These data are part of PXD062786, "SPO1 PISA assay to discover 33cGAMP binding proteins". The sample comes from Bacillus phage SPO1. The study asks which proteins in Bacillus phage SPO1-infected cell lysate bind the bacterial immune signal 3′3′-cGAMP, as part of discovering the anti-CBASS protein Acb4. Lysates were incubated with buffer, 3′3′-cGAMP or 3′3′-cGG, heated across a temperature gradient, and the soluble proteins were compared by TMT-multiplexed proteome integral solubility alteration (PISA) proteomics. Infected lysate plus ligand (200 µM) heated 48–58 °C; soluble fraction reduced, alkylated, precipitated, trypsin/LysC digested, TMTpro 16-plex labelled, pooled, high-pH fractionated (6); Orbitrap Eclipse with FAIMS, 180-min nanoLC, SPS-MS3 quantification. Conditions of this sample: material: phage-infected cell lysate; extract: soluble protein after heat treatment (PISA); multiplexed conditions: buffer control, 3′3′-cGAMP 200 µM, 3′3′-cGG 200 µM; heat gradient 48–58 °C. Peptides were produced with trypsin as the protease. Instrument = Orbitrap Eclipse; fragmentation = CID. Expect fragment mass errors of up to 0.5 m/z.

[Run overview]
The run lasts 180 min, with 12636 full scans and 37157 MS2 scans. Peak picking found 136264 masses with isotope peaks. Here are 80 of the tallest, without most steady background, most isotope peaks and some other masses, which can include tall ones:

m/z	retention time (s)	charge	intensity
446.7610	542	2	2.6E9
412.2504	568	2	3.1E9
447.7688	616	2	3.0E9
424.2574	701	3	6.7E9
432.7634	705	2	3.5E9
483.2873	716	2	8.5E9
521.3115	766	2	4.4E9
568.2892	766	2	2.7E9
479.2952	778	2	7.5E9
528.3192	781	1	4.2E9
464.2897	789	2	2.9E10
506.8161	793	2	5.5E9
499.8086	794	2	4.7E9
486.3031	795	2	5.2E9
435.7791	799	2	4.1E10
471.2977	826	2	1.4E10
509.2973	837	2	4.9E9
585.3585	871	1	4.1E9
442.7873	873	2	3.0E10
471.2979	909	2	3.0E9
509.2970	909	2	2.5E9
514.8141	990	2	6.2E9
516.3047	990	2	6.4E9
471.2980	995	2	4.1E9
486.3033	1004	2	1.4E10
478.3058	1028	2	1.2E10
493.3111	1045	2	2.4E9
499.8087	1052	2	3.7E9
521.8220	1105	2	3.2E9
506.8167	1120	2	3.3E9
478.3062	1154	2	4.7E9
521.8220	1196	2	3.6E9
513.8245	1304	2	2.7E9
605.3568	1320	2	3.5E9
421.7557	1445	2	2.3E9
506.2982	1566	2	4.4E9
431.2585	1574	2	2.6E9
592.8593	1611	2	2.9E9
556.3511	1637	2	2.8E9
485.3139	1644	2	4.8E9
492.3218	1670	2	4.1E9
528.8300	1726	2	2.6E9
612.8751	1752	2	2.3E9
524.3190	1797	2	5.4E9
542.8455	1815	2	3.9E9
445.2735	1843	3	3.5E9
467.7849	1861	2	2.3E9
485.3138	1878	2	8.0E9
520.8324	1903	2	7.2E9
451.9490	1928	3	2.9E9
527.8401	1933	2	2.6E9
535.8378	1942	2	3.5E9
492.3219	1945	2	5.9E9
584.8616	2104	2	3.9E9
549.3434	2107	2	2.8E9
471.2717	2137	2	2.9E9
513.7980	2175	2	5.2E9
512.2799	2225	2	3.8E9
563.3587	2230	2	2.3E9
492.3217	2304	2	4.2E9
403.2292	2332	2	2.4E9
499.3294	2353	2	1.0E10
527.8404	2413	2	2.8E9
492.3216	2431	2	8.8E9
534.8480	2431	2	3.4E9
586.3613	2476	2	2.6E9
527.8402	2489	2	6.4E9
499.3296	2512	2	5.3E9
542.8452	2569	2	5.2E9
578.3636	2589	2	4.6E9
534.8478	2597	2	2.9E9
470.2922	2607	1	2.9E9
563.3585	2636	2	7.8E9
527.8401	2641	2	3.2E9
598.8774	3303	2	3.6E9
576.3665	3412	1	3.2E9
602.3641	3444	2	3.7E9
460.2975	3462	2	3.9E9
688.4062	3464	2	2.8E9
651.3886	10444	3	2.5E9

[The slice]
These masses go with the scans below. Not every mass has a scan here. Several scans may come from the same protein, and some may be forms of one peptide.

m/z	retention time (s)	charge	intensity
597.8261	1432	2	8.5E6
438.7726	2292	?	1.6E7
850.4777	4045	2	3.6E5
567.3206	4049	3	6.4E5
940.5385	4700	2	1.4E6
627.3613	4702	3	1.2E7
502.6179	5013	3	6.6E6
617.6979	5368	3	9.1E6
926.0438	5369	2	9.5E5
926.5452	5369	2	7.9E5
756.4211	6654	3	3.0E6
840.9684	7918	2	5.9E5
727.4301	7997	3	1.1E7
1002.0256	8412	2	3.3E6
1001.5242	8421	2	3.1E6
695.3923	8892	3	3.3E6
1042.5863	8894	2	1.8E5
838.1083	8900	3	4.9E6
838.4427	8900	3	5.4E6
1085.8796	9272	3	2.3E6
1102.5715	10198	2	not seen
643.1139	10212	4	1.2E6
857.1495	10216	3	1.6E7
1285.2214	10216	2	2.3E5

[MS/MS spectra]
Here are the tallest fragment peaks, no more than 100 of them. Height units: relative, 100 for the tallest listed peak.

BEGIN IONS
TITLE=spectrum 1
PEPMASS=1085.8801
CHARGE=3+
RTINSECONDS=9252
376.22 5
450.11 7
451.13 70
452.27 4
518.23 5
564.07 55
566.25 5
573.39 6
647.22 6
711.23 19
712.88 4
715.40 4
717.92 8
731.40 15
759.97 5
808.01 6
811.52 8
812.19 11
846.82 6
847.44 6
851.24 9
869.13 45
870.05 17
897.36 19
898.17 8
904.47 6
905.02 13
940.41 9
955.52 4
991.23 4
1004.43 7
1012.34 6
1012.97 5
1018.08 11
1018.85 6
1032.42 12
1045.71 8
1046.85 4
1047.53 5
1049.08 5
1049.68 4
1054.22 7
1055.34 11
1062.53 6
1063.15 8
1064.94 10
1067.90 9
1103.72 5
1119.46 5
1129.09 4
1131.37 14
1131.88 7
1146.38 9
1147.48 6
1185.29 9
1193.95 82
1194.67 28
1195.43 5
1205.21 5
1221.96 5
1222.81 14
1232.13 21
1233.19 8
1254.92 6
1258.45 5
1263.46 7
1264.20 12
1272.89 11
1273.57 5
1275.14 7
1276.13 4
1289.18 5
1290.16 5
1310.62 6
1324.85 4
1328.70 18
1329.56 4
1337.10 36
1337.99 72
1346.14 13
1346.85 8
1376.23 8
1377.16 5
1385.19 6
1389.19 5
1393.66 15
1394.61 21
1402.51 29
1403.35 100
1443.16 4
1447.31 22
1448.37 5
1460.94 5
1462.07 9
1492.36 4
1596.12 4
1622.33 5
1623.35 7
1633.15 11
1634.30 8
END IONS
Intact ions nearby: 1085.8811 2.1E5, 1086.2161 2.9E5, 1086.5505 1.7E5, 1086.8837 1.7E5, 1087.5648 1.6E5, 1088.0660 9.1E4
Annotation:
451.13  y1
452.27  y1 13C
518.23  b3
564.07  y2
647.22  b4
711.23  y3
812.19  y4 or y11^2
851.24  y5-H2O
869.13  y5
870.05  y5 13C
905.02  y13^2
940.41  y14^2
1012.34  y16^2
1032.42  y6
1055.34  b19^2
1063.15  y17^2
1119.46  y18^2
1131.37  b9
1146.38  y7
1147.48  y7 13C
1185.29  b21-H2O^2 or b21-NH3^2
1193.95  b21^2
1222.81  b22^2
1258.45  y8-NH3
1272.89  b23^2
1337.99  b24-H2O^2 or b24-NH3^2
1346.85  b24^2
1403.35  b25^2
Peptide candidates: {"[TMTpro]-AAAEAEGNLTGSAGESM[Oxidation]LENYGTFIK[TMTpro]": 0.99}

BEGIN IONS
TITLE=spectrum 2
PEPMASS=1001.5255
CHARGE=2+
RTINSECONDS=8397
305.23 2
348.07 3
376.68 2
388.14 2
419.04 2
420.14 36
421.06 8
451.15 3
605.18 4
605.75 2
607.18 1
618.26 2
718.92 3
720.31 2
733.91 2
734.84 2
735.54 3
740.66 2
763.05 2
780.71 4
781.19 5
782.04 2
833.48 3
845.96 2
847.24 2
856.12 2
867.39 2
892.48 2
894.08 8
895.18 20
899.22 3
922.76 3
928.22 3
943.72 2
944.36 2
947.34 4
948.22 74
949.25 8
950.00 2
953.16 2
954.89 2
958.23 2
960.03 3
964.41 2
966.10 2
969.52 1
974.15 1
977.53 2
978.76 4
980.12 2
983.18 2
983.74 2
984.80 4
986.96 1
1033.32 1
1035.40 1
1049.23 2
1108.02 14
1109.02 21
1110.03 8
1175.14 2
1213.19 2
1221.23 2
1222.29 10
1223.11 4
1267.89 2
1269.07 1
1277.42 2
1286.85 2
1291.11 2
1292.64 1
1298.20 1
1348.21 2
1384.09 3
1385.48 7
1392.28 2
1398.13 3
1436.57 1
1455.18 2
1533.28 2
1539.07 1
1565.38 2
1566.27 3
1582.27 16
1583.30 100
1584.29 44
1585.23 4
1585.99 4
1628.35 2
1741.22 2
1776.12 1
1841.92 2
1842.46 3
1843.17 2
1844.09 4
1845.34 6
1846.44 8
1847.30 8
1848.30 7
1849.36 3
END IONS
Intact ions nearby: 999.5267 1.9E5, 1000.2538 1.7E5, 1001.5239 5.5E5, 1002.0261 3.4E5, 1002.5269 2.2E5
Annotation:
420.14  b1
421.06  b1 13C
618.26  b3
781.19  b4
782.04  b4 13C
Peptide candidates: {"[TMTpro]-DPTYLPIYGSSELSR": 0.80, "other": 0.20}

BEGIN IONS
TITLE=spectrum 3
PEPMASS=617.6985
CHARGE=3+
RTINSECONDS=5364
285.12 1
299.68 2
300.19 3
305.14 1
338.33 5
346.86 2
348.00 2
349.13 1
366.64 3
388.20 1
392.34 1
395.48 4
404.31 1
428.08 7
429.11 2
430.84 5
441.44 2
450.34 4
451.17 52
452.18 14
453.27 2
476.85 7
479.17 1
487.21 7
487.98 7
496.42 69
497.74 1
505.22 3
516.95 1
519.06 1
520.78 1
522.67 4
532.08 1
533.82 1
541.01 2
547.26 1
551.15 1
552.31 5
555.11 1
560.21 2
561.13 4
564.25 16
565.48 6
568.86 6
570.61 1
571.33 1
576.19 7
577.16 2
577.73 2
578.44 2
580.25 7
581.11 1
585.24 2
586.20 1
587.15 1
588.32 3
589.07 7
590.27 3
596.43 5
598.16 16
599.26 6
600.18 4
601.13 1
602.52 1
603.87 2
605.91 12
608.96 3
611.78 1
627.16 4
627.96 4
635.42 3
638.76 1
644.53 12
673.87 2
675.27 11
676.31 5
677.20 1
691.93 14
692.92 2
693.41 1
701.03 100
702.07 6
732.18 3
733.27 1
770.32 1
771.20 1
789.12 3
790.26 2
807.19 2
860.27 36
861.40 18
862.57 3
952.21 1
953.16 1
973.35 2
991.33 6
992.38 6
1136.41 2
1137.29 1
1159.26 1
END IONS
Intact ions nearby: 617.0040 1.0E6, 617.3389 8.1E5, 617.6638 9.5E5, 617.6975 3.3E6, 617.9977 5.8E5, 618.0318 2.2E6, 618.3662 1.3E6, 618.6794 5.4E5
Annotation:
451.17  y1
452.18  y1 13C
496.42  y6^2
505.22  b2
522.67  b8^2
564.25  y2
576.19  b3
577.16  b3 13C
644.53  b10^2
673.87  y10^2
675.27  b4
676.31  b4 13C
691.93  b11-H2O^2
701.03  b11^2
860.27  b6
861.40  b6 13C
Peptide candidates: {"[TMTpro]-TVAVGQPSDQLK[TMTpro]": 0.99}

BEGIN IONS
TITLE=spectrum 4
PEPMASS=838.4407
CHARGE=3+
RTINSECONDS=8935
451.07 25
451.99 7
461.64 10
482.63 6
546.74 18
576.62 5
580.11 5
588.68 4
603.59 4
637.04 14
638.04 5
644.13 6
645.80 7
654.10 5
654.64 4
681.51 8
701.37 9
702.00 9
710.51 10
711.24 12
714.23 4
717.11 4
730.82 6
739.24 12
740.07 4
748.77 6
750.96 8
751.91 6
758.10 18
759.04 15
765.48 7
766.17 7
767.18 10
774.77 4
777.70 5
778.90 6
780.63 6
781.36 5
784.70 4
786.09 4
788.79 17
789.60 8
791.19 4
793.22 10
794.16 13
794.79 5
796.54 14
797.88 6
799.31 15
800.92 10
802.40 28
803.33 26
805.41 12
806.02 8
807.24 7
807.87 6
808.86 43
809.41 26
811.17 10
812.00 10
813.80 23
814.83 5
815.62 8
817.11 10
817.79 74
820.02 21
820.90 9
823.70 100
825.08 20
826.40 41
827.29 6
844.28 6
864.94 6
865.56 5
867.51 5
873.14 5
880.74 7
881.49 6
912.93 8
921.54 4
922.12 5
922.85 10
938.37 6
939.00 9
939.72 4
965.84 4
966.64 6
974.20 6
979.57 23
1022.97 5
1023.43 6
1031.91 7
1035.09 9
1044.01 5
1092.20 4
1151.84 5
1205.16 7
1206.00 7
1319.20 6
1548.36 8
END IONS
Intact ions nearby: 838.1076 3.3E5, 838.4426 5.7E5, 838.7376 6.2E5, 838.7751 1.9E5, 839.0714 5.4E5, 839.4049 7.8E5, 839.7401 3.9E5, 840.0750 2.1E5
Annotation:
451.07  y1
451.99  y1 13C
461.64  b5^2
546.74  y7^2 or b7^2
580.11  y2
637.04  y3
638.04  y3 13C
654.10  y9^2
710.51  b10^2 or y10^2
739.24  y11^2
758.10  b11-H2O^2
767.18  b11^2
825.08  b4
844.28  y13^2
922.12  b5
Peptide candidates: {"[TMTpro]-DEFEPIGLNTLNNNGEK[TMTpro] at M+1": 0.85, "other": 0.15}

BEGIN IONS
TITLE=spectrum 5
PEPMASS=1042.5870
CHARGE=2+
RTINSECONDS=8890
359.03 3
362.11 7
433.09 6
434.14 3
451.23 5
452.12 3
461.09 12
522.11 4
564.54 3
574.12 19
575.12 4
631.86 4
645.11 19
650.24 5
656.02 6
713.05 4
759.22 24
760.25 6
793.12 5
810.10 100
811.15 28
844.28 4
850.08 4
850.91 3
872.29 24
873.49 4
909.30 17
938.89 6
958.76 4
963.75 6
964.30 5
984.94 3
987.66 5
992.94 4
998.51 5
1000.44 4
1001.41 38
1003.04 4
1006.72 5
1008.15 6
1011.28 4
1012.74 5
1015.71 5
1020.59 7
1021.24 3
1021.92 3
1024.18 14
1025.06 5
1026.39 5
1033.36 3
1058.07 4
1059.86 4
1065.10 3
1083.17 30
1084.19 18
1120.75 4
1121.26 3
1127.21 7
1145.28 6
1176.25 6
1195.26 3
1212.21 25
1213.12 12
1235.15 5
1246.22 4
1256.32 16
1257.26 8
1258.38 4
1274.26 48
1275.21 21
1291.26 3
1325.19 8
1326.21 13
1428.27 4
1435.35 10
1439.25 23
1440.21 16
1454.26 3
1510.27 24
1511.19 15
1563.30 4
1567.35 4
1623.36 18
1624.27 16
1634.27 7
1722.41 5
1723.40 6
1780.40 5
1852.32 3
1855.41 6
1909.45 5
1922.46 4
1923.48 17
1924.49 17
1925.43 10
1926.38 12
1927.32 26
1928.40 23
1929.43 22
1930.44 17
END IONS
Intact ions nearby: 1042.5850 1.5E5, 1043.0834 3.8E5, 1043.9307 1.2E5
Annotation:
359.03  y3
362.11  b1
433.09  a2
461.09  b2
574.12  b3
575.12  b3 13C
645.11  b4
656.02  y6
713.05  y7
759.22  b5
760.25  b5 13C
793.12  y8-NH3
810.10  y8
811.15  y8 13C
844.28  a6
872.29  b6
873.49  b6 13C
1001.41  b7
1008.15  y10-H2O
1026.39  y10
1033.36  precursor-H2O^2
1083.17  y11
1084.19  y11 13C
1145.28  b9
1195.26  y12-NH3
1212.21  y12
1213.12  y12 13C
1256.32  b10-H2O
1257.26  b10-H2O 13C
1274.26  b10
1275.21  b10 13C
Peptide candidates: {"[TMTpro]-GVLANIEGSEPGPTVALR": 0.99}

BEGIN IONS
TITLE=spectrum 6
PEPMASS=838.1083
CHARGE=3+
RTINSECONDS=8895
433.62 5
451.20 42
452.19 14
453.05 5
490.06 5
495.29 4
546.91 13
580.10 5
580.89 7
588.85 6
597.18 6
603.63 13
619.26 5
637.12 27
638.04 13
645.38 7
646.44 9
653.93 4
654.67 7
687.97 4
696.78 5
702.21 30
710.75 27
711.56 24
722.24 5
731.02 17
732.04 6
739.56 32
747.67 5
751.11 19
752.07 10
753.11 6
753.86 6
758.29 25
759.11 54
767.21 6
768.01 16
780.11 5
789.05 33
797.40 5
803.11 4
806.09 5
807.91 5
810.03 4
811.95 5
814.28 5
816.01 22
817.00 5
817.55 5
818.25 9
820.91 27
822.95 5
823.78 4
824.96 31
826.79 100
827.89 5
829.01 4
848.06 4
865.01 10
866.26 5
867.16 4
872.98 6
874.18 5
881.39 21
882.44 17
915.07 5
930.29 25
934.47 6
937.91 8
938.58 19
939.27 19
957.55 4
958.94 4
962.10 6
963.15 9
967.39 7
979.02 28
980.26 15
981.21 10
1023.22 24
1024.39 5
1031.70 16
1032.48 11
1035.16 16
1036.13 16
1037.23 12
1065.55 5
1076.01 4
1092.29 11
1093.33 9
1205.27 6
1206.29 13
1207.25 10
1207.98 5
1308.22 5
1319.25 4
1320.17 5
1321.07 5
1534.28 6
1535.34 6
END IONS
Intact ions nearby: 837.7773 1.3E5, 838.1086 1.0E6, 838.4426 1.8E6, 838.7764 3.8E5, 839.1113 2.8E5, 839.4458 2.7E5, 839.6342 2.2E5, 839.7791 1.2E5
Annotation:
451.20  y1
452.19  y1 13C
580.10  y2
597.18  y8^2
603.63  b8^2
637.12  y3
638.04  y3 13C
710.75  y10^2 or b10^2
739.56  y11^2
751.11  y4
752.07  y4 13C
758.29  b11-H2O^2
767.21  b11^2
824.96  b4
865.01  y5
881.39  b13^2
938.58  b14^2
979.02  y6
1031.70  b16^2
1035.16  b6
1092.29  y7 or b7
1205.27  b8
1319.25  b9
Peptide candidates: {"[TMTpro]-DEFEPIGLNTLNNNGEK[TMTpro]": 0.99}

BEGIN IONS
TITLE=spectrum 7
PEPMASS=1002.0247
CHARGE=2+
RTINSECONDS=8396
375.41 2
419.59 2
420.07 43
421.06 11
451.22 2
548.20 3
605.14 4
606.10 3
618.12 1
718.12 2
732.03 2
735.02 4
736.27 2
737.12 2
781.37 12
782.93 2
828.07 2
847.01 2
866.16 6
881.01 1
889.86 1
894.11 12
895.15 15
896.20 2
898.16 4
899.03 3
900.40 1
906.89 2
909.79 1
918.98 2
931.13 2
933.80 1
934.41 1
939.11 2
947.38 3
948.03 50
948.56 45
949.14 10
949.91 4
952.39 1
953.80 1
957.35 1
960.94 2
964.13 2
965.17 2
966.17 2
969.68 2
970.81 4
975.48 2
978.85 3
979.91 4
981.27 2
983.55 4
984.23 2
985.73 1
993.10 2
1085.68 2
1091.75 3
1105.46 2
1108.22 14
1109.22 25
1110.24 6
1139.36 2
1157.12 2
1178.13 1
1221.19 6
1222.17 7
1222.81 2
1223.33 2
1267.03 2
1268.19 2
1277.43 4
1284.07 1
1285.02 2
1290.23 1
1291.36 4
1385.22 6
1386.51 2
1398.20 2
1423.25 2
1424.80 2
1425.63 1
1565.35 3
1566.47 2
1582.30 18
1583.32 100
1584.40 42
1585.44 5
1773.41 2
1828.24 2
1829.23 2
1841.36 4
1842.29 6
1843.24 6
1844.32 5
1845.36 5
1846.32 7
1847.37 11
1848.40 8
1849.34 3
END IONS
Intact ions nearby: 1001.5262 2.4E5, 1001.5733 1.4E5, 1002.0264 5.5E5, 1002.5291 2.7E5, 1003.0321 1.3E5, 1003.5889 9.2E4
Annotation:
420.07  b1
421.06  b1 13C
735.02  y7
781.37  b4
866.16  a5
894.11  b5
898.16  y8
899.03  y8 13C
1108.22  y10
1565.35  y14-NH3
1566.47  y14-NH3 13C
Peptide candidates: {"[TMTpro]-DPTYLPIYGSSELSR at M+1": 0.25, "other": 0.75}

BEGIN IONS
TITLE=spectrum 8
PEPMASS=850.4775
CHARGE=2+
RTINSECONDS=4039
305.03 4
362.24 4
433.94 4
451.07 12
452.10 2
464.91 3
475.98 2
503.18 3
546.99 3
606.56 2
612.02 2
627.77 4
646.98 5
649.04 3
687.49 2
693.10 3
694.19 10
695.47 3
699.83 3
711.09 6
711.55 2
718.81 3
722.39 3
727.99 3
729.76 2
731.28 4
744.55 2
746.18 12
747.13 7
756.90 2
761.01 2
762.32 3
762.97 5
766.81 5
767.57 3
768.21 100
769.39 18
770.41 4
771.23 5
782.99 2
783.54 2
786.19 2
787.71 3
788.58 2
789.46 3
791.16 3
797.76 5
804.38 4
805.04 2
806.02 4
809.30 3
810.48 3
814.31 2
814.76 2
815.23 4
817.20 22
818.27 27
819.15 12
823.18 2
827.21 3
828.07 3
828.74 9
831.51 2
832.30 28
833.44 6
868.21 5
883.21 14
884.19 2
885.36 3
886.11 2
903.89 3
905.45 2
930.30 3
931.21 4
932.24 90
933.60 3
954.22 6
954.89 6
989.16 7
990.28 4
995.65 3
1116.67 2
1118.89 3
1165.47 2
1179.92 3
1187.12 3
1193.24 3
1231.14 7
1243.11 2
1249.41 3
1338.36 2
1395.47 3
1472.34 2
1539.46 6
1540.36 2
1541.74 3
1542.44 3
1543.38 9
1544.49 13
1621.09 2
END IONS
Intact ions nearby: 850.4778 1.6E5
Annotation:
451.07  y1
452.10  y1 13C
694.19  y3-NH3
746.18  b5
747.13  b5 13C
768.21  y4
769.39  y4 13C
817.20  b6
883.21  y5
884.19  y5 13C
932.24  b7
954.22  y6
1249.41  b10
Peptide candidates: {"[TMTpro]-GPSTVAN[Deamidated]GPYK[TMTpro]": 0.98}

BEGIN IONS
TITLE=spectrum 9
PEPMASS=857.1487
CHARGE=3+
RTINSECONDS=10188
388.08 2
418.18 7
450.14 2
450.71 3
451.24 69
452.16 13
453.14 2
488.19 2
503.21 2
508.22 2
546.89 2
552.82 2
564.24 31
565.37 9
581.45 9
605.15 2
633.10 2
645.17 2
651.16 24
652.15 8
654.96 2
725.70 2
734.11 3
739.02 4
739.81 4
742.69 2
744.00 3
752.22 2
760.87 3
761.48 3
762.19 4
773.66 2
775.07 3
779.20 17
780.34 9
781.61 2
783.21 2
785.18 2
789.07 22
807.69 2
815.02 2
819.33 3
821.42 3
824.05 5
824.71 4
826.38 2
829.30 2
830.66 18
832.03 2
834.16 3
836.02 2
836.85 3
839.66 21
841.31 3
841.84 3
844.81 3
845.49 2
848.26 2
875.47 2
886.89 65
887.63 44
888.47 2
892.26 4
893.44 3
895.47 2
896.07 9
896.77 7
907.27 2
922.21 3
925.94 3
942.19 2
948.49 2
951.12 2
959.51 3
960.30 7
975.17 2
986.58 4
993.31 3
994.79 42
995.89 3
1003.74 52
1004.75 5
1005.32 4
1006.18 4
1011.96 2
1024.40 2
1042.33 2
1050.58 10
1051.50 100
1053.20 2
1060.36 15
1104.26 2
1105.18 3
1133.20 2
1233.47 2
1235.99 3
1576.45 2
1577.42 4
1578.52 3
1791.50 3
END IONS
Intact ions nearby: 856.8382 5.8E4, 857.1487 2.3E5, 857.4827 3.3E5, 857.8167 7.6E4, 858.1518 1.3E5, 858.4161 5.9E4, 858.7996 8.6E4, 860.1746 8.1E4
Annotation:
418.18  b1
451.24  y1
452.16  y1 13C
564.24  y2
565.37  y2 13C
581.45  b2
651.16  y3
652.15  y3 13C
779.20  y4
780.34  y4 13C
789.07  b12^2
839.66  b13^2
875.47  y5-NH3
886.89  b14-H2O^2
896.07  b14^2
994.79  y16^2
1003.74  b16^2
1005.32  b7
1051.50  b17-H2O^2 or b17-NH3^2
1060.36  b17^2
Peptide candidates: {"[TMTpro]-LYPNGGVVEDEVTLQSIK[TMTpro]": 0.99}

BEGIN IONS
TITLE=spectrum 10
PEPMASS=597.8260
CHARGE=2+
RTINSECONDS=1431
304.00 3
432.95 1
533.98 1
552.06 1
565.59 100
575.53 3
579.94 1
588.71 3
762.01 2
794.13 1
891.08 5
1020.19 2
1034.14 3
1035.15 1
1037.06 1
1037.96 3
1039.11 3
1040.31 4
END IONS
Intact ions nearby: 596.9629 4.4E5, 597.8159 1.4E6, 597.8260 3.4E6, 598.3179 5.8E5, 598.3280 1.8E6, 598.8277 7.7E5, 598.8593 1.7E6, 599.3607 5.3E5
Annotation:
304.00  y2
552.06  a2
588.71  precursor-H2O^2
794.13  b4
891.08  b5
1020.19  b6
Peptide candidates: {"[TMTpro]-M[Oxidation]QITPER": 0.90}

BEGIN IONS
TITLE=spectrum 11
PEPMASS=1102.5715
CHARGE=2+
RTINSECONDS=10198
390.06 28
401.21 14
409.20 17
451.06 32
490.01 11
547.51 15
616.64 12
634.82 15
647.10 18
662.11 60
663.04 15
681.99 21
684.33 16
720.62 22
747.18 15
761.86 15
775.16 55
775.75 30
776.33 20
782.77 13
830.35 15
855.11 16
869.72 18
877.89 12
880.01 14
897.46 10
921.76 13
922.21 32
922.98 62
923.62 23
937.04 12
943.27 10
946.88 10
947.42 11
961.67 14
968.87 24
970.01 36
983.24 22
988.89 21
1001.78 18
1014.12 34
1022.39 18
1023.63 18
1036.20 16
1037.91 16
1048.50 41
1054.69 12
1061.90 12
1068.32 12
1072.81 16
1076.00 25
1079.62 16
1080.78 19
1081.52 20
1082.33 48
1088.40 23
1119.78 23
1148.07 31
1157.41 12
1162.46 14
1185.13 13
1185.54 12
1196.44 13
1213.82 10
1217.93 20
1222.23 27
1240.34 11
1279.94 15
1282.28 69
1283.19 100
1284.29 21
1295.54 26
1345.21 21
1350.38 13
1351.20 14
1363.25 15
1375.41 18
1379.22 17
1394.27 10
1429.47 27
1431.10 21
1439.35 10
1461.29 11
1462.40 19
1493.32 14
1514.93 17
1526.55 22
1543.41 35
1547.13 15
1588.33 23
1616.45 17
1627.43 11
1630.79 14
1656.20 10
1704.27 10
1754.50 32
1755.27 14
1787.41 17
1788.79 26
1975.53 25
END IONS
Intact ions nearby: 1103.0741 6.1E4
Annotation:
390.06  a1
451.06  y1
662.11  b3
663.04  b3 13C
747.18  a4
775.16  b4
922.21  b5
983.24  y5
1088.40  b7-H2O
1185.54  y7
1282.28  y8
1350.38  b9
1429.47  y9
Peptide candidates: {"[TMTpro]-LEDIFPSDEAW[Dioxidation]NK[TMTpro]": 0.85, "other": 0.15}

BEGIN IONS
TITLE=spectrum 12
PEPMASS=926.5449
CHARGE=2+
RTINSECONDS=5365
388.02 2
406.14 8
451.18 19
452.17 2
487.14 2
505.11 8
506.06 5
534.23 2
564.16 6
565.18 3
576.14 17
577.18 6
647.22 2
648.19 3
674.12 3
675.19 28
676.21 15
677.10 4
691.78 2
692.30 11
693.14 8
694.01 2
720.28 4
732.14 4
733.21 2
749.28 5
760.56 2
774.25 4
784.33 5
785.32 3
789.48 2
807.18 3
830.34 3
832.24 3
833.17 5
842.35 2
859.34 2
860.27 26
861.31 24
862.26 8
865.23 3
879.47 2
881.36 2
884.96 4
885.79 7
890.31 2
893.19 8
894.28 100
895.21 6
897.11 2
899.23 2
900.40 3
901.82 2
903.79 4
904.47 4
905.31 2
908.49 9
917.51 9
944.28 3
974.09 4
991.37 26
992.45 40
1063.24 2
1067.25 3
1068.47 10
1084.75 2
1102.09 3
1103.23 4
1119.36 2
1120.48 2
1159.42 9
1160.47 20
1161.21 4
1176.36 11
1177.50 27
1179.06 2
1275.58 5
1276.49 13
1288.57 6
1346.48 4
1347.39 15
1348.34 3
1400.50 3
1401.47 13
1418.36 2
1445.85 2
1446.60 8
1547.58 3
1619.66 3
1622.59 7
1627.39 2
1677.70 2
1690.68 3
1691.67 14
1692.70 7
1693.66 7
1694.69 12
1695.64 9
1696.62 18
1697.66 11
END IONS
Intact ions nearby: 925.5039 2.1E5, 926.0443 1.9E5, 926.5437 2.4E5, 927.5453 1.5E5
Annotation:
406.14  b1
451.18  y1
452.17  y1 13C
487.14  b2-H2O
505.11  b2
564.16  y2
565.18  y2 13C
576.14  b3
577.18  b3 13C
647.22  a4
675.19  b4
676.21  b4 13C
692.30  y3
732.14  b5
733.21  b5 13C
807.18  y4
842.35  b6-H2O
860.27  b6
894.28  y5
895.21  y5 13C
991.37  y6
1119.36  y7
1120.48  y7 13C
1159.42  b9
1176.36  y8
1275.58  y9
1346.48  y10
1400.50  b11
Peptide candidates: {"[TMTpro]-TVAVGQPSDQLK[TMTpro] at M+1": 0.90, "[TMTpro]-TVAVGQPSDQ[Deamidated]LK[TMTpro]": 0.05}
Deamidation and a 13C precursor both add about 1 Da.

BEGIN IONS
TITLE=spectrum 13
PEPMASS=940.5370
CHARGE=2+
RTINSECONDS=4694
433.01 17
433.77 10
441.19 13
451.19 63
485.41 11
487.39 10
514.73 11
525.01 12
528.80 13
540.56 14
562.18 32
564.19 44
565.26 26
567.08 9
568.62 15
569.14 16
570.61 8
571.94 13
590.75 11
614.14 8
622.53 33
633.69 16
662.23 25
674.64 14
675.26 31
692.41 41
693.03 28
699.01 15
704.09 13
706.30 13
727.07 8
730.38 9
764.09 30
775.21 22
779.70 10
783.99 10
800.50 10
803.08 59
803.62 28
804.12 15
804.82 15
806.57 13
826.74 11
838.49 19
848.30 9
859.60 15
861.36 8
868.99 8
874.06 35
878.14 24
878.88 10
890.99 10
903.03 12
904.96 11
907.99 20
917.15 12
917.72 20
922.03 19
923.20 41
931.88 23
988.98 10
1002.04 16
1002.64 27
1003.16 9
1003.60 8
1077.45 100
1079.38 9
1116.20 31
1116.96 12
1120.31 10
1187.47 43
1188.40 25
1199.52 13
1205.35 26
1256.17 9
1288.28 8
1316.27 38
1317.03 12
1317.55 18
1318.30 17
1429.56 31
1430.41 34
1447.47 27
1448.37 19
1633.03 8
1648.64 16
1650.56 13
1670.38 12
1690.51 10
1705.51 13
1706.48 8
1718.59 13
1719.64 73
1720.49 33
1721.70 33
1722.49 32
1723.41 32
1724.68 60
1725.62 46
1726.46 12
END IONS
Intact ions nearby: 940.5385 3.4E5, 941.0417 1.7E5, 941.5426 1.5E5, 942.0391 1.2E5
Annotation:
433.01  b1
451.19  y1
562.18  b2
564.19  y2
675.26  b3
764.09  y4
775.21  a4
803.08  b4
861.36  y5-NH3
874.06  b5
878.14  y5
1077.45  y7
1116.20  b7
1187.47  b8
1188.40  b8 13C
1205.35  y8
1316.27  b9
1429.56  b10
1430.41  b10 13C
1447.47  y10
1448.37  y10 13C
Peptide candidates: {"[TMTpro]-QELQAQNAELK[TMTpro]": 0.99}

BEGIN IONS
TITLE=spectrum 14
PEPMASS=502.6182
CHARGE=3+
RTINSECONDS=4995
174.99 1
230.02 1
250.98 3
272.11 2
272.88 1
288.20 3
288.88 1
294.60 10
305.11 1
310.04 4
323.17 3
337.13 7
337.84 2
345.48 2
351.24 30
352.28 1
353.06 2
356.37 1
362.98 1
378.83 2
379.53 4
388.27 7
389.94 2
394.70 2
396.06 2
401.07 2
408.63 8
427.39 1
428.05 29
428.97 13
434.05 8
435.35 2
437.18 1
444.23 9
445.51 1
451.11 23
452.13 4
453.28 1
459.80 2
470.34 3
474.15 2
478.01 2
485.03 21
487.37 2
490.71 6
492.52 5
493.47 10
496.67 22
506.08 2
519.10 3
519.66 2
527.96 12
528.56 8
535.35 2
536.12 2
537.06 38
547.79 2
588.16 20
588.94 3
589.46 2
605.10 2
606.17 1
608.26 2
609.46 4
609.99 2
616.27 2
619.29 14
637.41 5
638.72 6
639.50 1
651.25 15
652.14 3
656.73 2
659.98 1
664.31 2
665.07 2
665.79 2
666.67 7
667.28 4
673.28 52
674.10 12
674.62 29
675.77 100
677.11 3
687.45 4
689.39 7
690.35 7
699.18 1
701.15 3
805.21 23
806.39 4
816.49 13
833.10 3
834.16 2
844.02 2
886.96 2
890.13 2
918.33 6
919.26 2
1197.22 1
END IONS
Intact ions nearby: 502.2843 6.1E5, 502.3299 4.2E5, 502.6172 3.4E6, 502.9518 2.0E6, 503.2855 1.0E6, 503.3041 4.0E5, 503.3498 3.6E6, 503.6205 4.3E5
Annotation:
288.20  y2
294.60  y4^2
351.24  y5^2
408.63  y6^2
444.23  y7^2
451.11  y3
452.13  y3 13C
496.67  precursor-H2O^3
506.08  b2
527.96  b7^2
588.16  y4
619.29  b3
673.28  b4-NH3
674.10  b4-NH3 13C
805.21  b5
806.39  b5 13C
816.49  y6
918.33  b6
919.26  b6 13C
Peptide candidates: {"[TMTpro]-SNLADIHYIR": 0.99}

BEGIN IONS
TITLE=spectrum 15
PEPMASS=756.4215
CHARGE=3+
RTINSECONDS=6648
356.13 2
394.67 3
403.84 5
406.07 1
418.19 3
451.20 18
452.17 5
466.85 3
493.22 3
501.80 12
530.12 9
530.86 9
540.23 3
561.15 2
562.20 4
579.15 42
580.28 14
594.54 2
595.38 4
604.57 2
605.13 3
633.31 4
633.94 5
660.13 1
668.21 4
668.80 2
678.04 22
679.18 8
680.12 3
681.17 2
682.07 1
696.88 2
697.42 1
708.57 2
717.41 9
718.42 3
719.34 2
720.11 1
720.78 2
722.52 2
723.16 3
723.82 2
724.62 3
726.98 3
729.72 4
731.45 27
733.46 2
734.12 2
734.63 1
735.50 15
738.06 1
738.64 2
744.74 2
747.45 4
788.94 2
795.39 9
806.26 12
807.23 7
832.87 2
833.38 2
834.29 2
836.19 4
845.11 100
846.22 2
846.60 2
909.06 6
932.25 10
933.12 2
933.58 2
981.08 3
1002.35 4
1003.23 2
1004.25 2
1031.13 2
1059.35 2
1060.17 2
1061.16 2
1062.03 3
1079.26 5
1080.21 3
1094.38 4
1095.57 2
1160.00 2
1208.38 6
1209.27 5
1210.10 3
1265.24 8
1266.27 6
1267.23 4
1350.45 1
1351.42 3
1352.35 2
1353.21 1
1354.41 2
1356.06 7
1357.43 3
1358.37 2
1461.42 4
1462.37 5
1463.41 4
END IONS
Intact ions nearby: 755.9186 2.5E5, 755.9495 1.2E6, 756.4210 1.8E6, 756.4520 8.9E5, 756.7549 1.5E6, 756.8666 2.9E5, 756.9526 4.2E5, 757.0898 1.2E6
Annotation:
451.20  y1
452.17  y1 13C
501.80  y6^2
530.12  y7^2
540.23  b7^2
579.15  y2
580.28  y2 13C
668.21  y9^2
678.04  y3
679.18  y3 13C
717.41  y10^2
731.45  b11^2
795.39  b12^2
806.26  y4
807.23  y4 13C
845.11  b13^2
932.25  b6
933.12  b6 13C
1002.35  y6
1003.23  y6 13C
1059.35  y7
1079.26  b7
1080.21  b7 13C
1208.38  b8
1209.27  b8 13C
1461.42  b11
Peptide candidates: {"[TMTpro]-TALENVM[Oxidation]EGPVQVQK[TMTpro]": 0.99}

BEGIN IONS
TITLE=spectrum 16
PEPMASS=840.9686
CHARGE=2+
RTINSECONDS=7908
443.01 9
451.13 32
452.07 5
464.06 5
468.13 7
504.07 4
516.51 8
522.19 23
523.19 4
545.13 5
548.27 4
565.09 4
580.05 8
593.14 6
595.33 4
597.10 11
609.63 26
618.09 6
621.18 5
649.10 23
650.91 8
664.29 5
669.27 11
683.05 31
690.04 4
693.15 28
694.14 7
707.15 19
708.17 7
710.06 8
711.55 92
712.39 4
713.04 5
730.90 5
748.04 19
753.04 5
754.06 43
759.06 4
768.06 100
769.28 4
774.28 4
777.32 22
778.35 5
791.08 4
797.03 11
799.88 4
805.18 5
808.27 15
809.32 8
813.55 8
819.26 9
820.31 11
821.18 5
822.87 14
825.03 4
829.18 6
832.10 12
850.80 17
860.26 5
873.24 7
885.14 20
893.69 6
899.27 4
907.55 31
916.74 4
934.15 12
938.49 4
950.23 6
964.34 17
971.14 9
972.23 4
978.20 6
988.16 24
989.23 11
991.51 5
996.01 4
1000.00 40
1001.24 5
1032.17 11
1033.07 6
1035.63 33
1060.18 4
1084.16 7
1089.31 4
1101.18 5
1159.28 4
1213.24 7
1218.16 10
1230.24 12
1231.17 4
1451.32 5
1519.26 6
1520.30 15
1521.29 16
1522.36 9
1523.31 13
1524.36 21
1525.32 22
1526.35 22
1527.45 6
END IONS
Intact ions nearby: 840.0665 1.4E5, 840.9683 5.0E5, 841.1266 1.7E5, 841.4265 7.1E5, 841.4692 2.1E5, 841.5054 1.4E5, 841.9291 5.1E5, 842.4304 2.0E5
Annotation:
451.13  y1
452.07  y1 13C
468.13  b1
580.05  y2
597.10  b2
693.15  y3
694.14  y3 13C
710.06  b3
808.27  y4
809.32  y4 13C
832.10  precursor-H2O^2
873.24  b4
988.16  b5
989.23  b5 13C
1230.24  b7
1231.17  b7 13C
Peptide candidates: {"[TMTpro]-YELYDLEK[TMTpro]": 0.90}

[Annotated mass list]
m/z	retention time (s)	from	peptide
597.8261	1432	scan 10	[TMTpro]-M[Oxidation]QITPER
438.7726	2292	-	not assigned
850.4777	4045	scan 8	[TMTpro]-GPSTVAN[Deamidated]GPYK[TMTpro]
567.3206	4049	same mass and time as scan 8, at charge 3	[TMTpro]-GPSTVAN[Deamidated]GPYK[TMTpro]
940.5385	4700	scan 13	[TMTpro]-QELQAQNAELK[TMTpro]
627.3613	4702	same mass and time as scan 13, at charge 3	[TMTpro]-QELQAQNAELK[TMTpro]
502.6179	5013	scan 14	[TMTpro]-SNLADIHYIR
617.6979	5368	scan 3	[TMTpro]-TVAVGQPSDQLK[TMTpro]
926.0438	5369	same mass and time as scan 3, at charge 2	[TMTpro]-TVAVGQPSDQLK[TMTpro]
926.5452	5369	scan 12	[TMTpro]-TVAVGQPSDQLK[TMTpro] at M+1
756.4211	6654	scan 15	[TMTpro]-TALENVM[Oxidation]EGPVQVQK[TMTpro]
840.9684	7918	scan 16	[TMTpro]-YELYDLEK[TMTpro]
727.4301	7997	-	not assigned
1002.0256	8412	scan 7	[TMTpro]-DPTYLPIYGSSELSR at M+1 (only a guess)
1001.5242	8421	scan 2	[TMTpro]-DPTYLPIYGSSELSR (uncertain)
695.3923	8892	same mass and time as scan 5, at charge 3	[TMTpro]-GVLANIEGSEPGPTVALR
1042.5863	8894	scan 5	[TMTpro]-GVLANIEGSEPGPTVALR
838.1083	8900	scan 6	[TMTpro]-DEFEPIGLNTLNNNGEK[TMTpro]
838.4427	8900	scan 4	[TMTpro]-DEFEPIGLNTLNNNGEK[TMTpro] at M+1
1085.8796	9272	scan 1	[TMTpro]-AAAEAEGNLTGSAGESM[Oxidation]LENYGTFIK[TMTpro]
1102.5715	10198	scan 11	[TMTpro]-LEDIFPSDEAW[Dioxidation]NK[TMTpro]
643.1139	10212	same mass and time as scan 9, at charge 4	[TMTpro]-LYPNGGVVEDEVTLQSIK[TMTpro]
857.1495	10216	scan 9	[TMTpro]-LYPNGGVVEDEVTLQSIK[TMTpro]
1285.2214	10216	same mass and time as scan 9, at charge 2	[TMTpro]-LYPNGGVVEDEVTLQSIK[TMTpro]